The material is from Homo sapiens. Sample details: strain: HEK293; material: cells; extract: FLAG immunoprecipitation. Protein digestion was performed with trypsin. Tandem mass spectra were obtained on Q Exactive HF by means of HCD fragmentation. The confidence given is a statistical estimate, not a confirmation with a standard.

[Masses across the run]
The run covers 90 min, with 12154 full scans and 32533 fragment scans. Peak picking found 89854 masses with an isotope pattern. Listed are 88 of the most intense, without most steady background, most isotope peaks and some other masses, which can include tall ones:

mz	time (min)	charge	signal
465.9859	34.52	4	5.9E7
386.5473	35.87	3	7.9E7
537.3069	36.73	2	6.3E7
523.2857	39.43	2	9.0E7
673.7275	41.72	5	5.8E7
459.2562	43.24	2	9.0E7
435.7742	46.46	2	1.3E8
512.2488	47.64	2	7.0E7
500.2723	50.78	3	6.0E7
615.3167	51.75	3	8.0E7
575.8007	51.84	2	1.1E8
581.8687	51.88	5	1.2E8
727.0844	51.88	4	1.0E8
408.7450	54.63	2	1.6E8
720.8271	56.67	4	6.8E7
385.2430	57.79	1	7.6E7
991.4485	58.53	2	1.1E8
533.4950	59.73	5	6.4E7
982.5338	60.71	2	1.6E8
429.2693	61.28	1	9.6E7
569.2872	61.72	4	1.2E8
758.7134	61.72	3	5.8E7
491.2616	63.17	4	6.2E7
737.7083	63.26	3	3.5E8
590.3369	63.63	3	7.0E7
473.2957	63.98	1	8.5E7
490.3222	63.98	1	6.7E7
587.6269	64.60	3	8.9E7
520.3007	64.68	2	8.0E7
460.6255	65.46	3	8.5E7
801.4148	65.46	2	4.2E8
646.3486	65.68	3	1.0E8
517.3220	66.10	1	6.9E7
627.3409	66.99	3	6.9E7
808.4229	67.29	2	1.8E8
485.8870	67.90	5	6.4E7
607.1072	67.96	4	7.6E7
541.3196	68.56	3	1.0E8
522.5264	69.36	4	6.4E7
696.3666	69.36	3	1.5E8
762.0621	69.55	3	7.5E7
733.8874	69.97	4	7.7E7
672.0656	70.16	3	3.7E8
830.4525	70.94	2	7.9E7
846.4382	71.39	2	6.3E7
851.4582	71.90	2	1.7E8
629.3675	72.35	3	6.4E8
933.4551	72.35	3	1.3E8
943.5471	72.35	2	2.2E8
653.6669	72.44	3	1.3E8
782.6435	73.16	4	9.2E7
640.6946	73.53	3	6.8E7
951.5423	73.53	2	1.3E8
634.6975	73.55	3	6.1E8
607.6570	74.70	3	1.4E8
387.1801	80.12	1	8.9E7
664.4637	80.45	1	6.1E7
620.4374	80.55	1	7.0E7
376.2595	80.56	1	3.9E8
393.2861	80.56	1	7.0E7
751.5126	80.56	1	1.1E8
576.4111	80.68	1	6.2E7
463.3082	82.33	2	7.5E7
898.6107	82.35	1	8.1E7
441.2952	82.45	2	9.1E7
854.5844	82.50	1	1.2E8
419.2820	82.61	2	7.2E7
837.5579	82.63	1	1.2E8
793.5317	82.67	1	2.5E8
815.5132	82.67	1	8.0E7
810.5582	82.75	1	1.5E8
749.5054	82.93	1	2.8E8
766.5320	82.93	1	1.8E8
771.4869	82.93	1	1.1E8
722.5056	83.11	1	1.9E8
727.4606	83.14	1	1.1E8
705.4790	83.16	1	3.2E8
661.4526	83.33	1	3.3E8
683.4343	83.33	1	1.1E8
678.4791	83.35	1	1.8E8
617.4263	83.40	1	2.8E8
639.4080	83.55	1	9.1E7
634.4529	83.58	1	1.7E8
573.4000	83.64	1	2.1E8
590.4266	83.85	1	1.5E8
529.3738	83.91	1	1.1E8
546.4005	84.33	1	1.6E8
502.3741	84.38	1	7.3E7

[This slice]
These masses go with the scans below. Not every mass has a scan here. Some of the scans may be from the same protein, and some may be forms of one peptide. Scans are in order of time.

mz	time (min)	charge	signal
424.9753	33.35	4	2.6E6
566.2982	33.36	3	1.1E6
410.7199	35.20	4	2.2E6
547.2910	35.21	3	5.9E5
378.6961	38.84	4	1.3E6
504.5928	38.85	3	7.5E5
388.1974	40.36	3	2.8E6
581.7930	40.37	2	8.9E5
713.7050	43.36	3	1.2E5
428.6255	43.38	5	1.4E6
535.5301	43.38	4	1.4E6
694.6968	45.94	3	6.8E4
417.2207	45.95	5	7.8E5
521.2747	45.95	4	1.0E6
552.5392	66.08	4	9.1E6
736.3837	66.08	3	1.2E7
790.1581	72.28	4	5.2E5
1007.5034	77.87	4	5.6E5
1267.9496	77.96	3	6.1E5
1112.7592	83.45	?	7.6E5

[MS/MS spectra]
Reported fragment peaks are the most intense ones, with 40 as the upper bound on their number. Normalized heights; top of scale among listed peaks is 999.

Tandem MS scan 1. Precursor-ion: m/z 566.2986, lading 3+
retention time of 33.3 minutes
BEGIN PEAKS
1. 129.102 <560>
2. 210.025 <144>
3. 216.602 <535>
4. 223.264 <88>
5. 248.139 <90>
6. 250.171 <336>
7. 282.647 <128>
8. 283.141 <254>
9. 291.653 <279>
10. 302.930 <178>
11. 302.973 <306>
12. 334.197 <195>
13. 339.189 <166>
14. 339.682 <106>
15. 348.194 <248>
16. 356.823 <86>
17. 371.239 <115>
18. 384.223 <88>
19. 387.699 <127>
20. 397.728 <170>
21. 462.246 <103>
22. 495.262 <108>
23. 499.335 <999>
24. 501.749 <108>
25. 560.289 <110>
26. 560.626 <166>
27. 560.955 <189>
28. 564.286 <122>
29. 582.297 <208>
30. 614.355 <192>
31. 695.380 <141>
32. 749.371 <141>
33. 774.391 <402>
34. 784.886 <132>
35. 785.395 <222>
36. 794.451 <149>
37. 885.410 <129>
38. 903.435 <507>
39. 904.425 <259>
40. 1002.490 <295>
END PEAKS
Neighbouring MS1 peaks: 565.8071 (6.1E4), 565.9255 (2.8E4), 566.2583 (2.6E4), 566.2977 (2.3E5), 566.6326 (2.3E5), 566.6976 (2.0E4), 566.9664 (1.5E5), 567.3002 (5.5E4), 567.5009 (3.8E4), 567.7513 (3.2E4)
Candidate sequences: {"KASAHSIVEC[Carbamidomethyl]DPVRK": "almost certain"}
From: Kinesin-like protein KIF11 (KIF11, P52732)
Annotation: y4 (499.335), y4^2 (250.171), y5 (614.355), y6 (774.391), y6^2 (387.699), y7 (903.435), y8 (1002.490), y8^2 (501.749), y13^2 (749.371), y14^2 (784.886), b5 (495.262), b5^2 (248.139), b6 (582.297), b6^2 (291.653), b7 (695.380), b7^2 (348.194), b8 (794.451), b8^2 (397.728), b9^2 (462.246), y1-H2O (129.102), y7-H2O (885.410), b6-H2O (564.286), b6-H2O^2 (282.647), b6-NH3^2 (283.141), b7-H2O^2 (339.189), b7-NH3^2 (339.682), precursor-H2O^3 (560.289), precursor-NH3^3 (560.626), precursor-NH3^3 13C (560.955), y14^2 13C (785.395)

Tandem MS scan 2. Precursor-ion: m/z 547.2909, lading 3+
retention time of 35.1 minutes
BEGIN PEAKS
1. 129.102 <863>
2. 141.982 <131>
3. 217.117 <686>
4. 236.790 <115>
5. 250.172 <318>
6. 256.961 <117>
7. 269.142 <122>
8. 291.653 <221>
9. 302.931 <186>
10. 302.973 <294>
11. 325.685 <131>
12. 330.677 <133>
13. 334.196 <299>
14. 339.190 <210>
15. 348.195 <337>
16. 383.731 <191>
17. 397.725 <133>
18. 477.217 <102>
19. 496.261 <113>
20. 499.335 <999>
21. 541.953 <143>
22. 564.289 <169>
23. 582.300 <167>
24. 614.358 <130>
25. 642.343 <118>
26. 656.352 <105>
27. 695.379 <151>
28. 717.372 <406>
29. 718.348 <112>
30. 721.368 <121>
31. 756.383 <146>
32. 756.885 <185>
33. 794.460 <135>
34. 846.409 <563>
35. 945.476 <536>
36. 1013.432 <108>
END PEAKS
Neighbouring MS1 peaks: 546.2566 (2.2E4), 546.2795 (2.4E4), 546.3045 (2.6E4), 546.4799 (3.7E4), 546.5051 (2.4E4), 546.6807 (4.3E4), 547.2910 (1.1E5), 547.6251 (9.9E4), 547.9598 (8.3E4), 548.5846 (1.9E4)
Relative to scan 1, this peptide measures about 57.02 Da lighter. The peaks in common include that scan's b6^2, b7, b7^2, b8, b8^2, y4, y4^2 and y5. Moved by the same mass, divided by the ion's charge: scan 1's y6 to 717.372, y7 to 846.409, y8 to 945.476, y14^2 to 756.383.
Candidate sequences: {"KASAHSIVECDPVRK": "almost certain"}
From: Kinesin-like protein KIF11 (KIF11, P52732)
Annotation: y4 (499.335), y4^2 (250.172), y5 (614.358), y6 (717.372), y7 (846.409), y8 (945.476), y14^2 (756.383), b6 (582.300), b6^2 (291.653), b7 (695.379), b7^2 (348.195), b8 (794.460), b8^2 (397.725), y1-H2O (129.102), b6-H2O (564.289), b7-H2O^2 (339.190), y14^2 13C (756.885)

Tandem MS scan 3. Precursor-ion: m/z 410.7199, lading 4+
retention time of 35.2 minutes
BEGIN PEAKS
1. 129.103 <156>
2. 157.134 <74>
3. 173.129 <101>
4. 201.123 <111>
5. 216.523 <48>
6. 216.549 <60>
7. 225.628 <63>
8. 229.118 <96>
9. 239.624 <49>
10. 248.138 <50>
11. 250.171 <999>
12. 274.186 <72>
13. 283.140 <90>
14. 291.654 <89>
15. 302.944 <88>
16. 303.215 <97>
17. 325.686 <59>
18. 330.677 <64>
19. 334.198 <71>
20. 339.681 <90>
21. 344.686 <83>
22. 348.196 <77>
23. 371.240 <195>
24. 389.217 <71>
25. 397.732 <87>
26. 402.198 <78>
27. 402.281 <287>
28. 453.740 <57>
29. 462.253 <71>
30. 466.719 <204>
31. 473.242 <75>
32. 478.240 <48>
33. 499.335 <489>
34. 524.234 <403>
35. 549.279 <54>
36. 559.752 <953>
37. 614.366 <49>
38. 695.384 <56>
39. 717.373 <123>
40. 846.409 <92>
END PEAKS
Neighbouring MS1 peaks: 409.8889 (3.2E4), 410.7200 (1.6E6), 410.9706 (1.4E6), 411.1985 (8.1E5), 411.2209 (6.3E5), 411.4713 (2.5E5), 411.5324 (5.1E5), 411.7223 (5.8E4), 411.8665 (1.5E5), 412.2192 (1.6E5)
The same neutral mass as scan 2, at another charge and at about the same time. The peaks in common include scan 2's b7, b7^2, b8^2, y4, y4^2, y5, y6 and y7.
Candidate sequences: {"KASAHSIVECDPVRK": "almost certain"}
From: Kinesin-like protein KIF11 (KIF11, P52732)
Annotation: y2 (303.215), y3 (402.281), y4 (499.335), y4^2 (250.171), y5 (614.366), y6 (717.373), y7 (846.409), y8^2 (473.242), b5^2 (248.138), b6^2 (291.654), b7 (695.384), b7^2 (348.196), b8^2 (397.732), b9^2 (462.253), y1-H2O (129.103), b5-NH3 (478.240), b5-NH3^2 (239.624), b6-NH3^2 (283.140), b7-NH3^2 (339.681), b8-NH3^2 (389.217), b9-NH3^2 (453.740), int SI-CO (173.129), int SI (201.123), int VE (229.118)

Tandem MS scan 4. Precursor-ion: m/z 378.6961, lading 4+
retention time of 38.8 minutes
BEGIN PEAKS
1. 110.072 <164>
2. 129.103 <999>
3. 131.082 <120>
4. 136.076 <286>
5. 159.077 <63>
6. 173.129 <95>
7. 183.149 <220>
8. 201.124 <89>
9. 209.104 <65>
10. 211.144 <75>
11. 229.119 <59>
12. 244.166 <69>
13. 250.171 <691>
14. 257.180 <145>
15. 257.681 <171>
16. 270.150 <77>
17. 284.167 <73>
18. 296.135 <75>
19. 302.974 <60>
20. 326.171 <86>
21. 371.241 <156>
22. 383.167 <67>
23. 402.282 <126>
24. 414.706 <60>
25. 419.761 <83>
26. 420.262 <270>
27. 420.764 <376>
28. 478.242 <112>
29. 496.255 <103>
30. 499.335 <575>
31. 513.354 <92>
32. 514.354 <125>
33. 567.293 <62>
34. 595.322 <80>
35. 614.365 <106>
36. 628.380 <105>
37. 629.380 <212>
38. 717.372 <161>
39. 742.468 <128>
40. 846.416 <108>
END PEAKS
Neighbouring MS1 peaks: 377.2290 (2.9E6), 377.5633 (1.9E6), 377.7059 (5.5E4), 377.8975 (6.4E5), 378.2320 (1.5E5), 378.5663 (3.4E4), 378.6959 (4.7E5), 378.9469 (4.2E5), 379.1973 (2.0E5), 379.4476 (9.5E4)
Relative to scan 3, the neutral mass is about 128.10 Da lighter. Recurring here: that scan's y3, y4, y4^2, y5, y6 and y7. Moved by the same mass: that scan's b7 to 567.293 (b6 here).
Candidate sequences: {"ASAHSIVECDPVRK": "almost certain"}
From: Kinesin-like protein KIF11 (KIF11, P52732)
Annotation: y3 (402.282), y4 (499.335), y4^2 (250.171), y5 (614.365), y6 (717.372), y7 (846.416), b2 (159.077), b6 (567.293), y1-H2O (129.103), y7-H2O^2 (414.706), a2 (131.082), int SAH (296.135), int SAHS (383.167), imm H (110.072)

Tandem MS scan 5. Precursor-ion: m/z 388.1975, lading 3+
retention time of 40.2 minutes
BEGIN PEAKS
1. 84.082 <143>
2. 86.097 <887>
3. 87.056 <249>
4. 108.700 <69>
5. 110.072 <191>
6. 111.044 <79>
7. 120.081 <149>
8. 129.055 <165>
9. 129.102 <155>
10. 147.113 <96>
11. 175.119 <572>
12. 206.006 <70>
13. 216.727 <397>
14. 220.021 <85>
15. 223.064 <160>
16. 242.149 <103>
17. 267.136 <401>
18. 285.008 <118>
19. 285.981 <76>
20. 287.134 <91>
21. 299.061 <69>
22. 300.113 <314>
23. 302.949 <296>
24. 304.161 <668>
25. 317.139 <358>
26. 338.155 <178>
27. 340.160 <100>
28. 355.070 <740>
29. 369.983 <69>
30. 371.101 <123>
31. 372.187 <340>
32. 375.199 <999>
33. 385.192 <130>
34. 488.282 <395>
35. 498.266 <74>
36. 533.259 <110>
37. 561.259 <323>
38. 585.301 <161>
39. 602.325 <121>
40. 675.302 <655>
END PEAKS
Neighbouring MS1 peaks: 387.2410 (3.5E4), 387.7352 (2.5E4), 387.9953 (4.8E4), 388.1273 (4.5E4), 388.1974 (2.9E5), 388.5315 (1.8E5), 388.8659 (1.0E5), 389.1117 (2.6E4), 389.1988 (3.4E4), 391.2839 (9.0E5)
Candidate sequences: {"C[Carbamidomethyl]RPFNLAER": "almost certain"}
From: Kinesin-like protein KIF11 (KIF11, P52732)
Annotation: y1 (175.119), y2 (304.161), y3 (375.199), y4 (488.282), y5 (602.325), b2 (317.139), b4 (561.259), b5 (675.302), b5^2 (338.155), y2-NH3 (287.134), y5-NH3 (585.301), b2-NH3 (300.113), imm L/I (86.097), imm N (87.056), imm F (120.081)

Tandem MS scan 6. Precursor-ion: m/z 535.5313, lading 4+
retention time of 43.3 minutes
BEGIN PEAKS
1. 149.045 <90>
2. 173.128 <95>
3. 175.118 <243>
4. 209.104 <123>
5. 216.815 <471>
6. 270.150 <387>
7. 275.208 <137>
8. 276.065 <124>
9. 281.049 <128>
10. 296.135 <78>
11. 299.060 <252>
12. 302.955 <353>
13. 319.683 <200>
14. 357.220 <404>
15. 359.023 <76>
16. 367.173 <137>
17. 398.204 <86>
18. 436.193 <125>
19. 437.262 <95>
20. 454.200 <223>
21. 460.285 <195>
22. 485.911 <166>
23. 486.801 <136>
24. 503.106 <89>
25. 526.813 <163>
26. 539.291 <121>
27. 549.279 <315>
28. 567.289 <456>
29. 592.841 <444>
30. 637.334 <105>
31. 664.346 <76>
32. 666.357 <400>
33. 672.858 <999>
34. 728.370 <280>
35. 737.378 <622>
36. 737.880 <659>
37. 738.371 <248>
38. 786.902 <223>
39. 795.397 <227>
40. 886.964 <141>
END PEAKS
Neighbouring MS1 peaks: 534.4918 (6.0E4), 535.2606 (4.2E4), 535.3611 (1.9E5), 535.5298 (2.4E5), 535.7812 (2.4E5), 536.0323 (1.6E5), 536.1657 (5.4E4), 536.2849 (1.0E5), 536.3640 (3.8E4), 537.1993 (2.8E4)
Candidate sequences: {"ASAHSIVEC[Carbamidomethyl]DPVRKEVSVR": "almost certain"}
From: Kinesin-like protein KIF11 (KIF11, P52732)
Annotation: y1 (175.118), y4 (460.285), y7^2 (437.262), y8^2 (486.801), y9^3 (357.220), y10^2 (592.841), y11^2 (672.858), y12^2 (737.378), y13^2 (786.902), y15^2 (886.964), y16^3 (637.334), b4 (367.173), b5 (454.200), b6 (567.289), b7 (666.357), b8 (795.397), b8^2 (398.204), y9-NH3^2 (526.813), y11-NH3^2 (664.346), y12-H2O^2 (728.370), b5-H2O (436.193), b6-H2O (549.279), a6 (539.291), int AH (209.104), int C[Carbamidomethyl]D (276.065), int SAH (296.135), y12^2 13C (737.880)

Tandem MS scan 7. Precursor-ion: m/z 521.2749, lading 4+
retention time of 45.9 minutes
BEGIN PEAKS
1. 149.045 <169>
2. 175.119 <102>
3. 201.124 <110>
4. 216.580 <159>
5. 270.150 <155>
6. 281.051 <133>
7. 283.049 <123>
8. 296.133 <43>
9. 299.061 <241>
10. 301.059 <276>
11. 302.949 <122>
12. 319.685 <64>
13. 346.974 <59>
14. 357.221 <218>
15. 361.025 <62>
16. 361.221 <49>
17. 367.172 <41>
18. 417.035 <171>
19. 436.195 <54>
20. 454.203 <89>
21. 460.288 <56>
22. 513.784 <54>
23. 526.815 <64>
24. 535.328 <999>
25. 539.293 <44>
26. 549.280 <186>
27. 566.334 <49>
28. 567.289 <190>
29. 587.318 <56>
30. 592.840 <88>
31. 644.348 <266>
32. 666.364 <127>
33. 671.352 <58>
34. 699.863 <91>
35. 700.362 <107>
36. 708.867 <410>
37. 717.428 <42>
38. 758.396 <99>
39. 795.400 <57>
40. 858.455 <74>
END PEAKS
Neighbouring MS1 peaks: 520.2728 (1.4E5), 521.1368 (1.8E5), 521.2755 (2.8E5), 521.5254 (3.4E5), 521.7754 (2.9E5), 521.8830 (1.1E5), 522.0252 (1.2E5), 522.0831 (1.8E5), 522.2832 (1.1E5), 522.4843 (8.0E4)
Compared with scan 6, the neutral mass is about 57.03 Da lighter. Recurring here: scan 6's b5, b6, b7, b8, y1, y4, y9^3 and y10^2. Moved by the same mass, divided by the ion's charge: that scan's y11^2 to 644.348, y12^2 to 708.867, y13^2 to 758.396, y15^2 to 858.455.
Candidate sequences: {"ASAHSIVECDPVRKEVSVR": "almost certain"}
From: Kinesin-like protein KIF11 (KIF11, P52732)
Annotation: y1 (175.119), y3 (361.221), y4 (460.288), y6 (717.428), y9^2 (535.328), y9^3 (357.221), y10^2 (592.840), y11^2 (644.348), y12^2 (708.867), y13^2 (758.396), y15^2 (858.455), b4 (367.172), b5 (454.203), b6 (567.289), b7 (666.364), b8 (795.400), y9-NH3^2 (526.815), y12-H2O^2 (699.863), y12-NH3^2 (700.362), b5-H2O (436.195), b6-H2O (549.280), a6 (539.293), int SI (201.124), int SAH (296.133)

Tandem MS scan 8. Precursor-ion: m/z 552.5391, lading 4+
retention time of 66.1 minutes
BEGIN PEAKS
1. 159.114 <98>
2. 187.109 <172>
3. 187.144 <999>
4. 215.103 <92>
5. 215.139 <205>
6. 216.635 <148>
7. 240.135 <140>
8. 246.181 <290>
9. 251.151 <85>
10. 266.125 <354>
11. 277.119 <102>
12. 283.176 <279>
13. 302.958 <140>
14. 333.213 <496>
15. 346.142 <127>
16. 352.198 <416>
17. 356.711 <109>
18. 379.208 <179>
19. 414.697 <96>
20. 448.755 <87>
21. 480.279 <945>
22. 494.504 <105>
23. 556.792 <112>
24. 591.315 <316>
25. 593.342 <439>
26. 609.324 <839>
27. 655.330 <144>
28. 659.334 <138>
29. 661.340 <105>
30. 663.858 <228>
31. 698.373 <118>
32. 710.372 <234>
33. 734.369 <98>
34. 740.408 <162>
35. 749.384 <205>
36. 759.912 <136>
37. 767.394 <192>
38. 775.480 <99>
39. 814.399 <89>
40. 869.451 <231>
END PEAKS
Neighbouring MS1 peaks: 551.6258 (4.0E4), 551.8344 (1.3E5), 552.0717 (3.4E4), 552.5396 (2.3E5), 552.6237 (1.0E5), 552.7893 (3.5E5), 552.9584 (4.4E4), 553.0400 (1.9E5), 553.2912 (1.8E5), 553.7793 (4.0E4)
Candidate sequences: {"TLHQIFEKLTDNGTEFSVK": "almost certain"}
From: Kinesin-like protein KIF11 (KIF11, P52732)
Annotation: y2 (246.181), y3 (333.213), y4 (480.279), y5 (609.324), y6 (710.372), y7 (767.394), y13^2 (734.369), b2 (215.139), b3 (352.198), b5 (593.342), b6 (740.408), b7 (869.451), b11^2 (663.858), b13^2 (749.384), y5-H2O (591.315), y12-NH3^2 (661.340), a2 (187.144), int SV-CO (159.114), int SV (187.109), int LH (251.151), int HQ (266.125), int FE (277.119), int LHQ (379.208)

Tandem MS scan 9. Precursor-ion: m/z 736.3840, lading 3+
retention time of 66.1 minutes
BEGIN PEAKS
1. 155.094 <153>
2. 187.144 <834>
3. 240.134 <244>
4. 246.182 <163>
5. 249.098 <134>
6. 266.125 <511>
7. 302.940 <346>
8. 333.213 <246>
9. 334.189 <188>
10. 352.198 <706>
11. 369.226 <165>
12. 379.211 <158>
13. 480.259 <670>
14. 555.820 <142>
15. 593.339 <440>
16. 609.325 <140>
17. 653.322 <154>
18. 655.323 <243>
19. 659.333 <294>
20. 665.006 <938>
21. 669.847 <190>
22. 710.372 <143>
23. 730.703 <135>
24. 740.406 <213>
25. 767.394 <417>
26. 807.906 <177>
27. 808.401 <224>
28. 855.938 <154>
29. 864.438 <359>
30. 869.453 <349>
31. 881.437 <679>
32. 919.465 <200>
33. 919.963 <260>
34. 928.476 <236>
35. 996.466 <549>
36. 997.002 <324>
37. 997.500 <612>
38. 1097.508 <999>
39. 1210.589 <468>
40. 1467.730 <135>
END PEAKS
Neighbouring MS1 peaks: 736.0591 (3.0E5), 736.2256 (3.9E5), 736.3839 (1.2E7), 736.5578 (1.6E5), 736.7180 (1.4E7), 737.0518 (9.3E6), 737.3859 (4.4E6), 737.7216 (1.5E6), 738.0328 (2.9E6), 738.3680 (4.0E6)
Same neutral mass as scan 8, at another charge and at about the same time. Recurring here: that scan's b5, b6, b7, y2, y3, y5, y6 and y7.
Candidate sequences: {"TLHQIFEKLTDNGTEFSVK": "almost certain"}
From: Kinesin-like protein KIF11 (KIF11, P52732)
Annotation: y2 (246.182), y3 (333.213), y5 (609.325), y6 (710.372), y7 (767.394), y8 (881.437), y9 (996.466), y10 (1097.508), y11 (1210.589), y12^2 (669.847), y13 (1467.730), y14^2 (807.906), y16^2 (928.476), y17^2 (997.002), y17^3 (665.006), b3 (352.198), b4 (480.259), b5 (593.339), b6 (740.406), b7 (869.453), b9^2 (555.820), b15^2 (864.438), y15-NH3^2 (855.938), y16-H2O^2 (919.465), y16-NH3^2 (919.963), b3-H2O (334.189), a2 (187.144), precursor-NH3^3 (730.703), int HQ (266.125), int LHQ (379.211), y14^2 13C (808.401), y17^2 13C (997.500)

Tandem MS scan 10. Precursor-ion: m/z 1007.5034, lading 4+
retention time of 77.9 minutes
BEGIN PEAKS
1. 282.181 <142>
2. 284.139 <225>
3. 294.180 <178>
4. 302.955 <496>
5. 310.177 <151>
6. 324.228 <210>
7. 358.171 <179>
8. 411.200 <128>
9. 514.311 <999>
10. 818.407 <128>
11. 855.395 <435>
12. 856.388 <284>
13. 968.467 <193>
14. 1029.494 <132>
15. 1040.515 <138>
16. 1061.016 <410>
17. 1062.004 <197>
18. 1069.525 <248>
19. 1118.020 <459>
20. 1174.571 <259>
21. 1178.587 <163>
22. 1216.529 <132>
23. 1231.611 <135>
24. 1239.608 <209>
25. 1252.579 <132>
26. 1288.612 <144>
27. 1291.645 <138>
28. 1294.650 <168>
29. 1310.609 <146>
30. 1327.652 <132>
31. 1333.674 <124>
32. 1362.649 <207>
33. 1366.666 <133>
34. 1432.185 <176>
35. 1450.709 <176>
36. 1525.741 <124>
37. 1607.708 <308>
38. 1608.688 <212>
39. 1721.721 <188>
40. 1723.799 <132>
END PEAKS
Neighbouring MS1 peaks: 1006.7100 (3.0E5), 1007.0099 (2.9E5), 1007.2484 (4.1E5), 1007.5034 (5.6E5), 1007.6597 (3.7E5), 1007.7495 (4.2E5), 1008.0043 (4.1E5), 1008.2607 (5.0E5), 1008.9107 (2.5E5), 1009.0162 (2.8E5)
Candidate sequences: {"VSLLEIYNEELFDLLNPSSDVSERLQMFDDPRNK at M+1": "about even"}
From: Kinesin-like protein KIF11 (KIF11, P52732), if the peptide is right
Annotation: y4 (514.311), y13^2 (818.407), y18^2 (1061.016), y19^2 (1118.020), y20^2 (1174.571), y22^2 (1288.612), b3-H2O (282.181)

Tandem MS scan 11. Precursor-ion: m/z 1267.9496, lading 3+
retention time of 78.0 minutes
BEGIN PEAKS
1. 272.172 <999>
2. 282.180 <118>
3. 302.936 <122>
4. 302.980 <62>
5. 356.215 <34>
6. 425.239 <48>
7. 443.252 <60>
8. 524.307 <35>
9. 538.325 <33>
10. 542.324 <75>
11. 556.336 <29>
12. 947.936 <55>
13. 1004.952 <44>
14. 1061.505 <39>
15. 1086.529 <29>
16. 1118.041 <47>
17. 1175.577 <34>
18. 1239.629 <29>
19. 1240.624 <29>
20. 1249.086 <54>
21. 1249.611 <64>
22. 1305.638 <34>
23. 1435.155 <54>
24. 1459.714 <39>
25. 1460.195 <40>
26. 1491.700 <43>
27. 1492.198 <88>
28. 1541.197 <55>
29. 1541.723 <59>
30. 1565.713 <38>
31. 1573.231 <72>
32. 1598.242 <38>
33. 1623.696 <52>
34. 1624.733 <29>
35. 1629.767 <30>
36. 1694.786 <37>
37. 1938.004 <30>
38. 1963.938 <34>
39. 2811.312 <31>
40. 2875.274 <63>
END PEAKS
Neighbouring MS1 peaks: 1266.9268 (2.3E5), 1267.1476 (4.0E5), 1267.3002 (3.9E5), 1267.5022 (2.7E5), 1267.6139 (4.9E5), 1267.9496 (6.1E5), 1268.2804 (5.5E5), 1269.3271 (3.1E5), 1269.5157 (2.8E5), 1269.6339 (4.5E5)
Candidate sequences: {"VSLLEIYNEELFDLLNPSSDVSERLQM[Oxidation]FDDPR at M+2": "more likely than not"}
From: Kinesin-like protein KIF11 (KIF11, P52732), if the peptide is right
Annotation: y2 (272.172), y16^2 (947.936), y17^2 (1004.952), y18^2 (1061.505), y19^2 (1118.041), y21^2 (1249.086), y22^2 (1305.638), y25^2 (1491.700), y26^2 (1573.231), y27^2 (1629.767), b5 (542.324), y9-H2O (1175.577), b3-H2O (282.180), b5-H2O (524.307), int SLLE (443.252), y25^2 13C (1492.198)

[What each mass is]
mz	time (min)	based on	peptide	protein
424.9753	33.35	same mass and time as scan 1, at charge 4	KASAHSIVEC[Carbamidomethyl]DPVRK	KIF11
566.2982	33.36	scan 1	KASAHSIVEC[Carbamidomethyl]DPVRK	KIF11
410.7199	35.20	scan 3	KASAHSIVECDPVRK	KIF11
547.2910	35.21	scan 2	KASAHSIVECDPVRK	KIF11
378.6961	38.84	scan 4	ASAHSIVECDPVRK	KIF11
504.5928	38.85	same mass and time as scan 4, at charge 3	ASAHSIVECDPVRK	KIF11
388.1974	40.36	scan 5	C[Carbamidomethyl]RPFNLAER	KIF11
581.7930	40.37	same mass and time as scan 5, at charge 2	C[Carbamidomethyl]RPFNLAER	KIF11
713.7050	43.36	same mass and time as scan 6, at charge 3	ASAHSIVEC[Carbamidomethyl]DPVRKEVSVR	KIF11
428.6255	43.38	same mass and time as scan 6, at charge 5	ASAHSIVEC[Carbamidomethyl]DPVRKEVSVR	KIF11
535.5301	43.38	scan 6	ASAHSIVEC[Carbamidomethyl]DPVRKEVSVR	KIF11
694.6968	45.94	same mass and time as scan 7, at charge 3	ASAHSIVECDPVRKEVSVR	KIF11
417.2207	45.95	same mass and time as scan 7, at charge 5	ASAHSIVECDPVRKEVSVR	KIF11
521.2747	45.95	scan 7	ASAHSIVECDPVRKEVSVR	KIF11
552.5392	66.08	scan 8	TLHQIFEKLTDNGTEFSVK	KIF11
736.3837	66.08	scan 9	TLHQIFEKLTDNGTEFSVK	KIF11
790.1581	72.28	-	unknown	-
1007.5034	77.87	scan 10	VSLLEIYNEELFDLLNPSSDVSERLQMFDDPRNK at M+1 (uncertain)	KIF11, if the peptide is right
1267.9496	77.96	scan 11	VSLLEIYNEELFDLLNPSSDVSERLQM[Oxidation]FDDPR at M+2 (uncertain)	KIF11, if the peptide is right
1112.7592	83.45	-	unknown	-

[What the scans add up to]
- Scans 1, 2, 3, 4, 5, 6, 7, 8 and 9: 5 peptides of Kinesin-like protein KIF11 (KIF11, P52732). These scans cover residues 25-53 and 139-157 of its 1056 residues. Scans 10 and 11 may belong here too.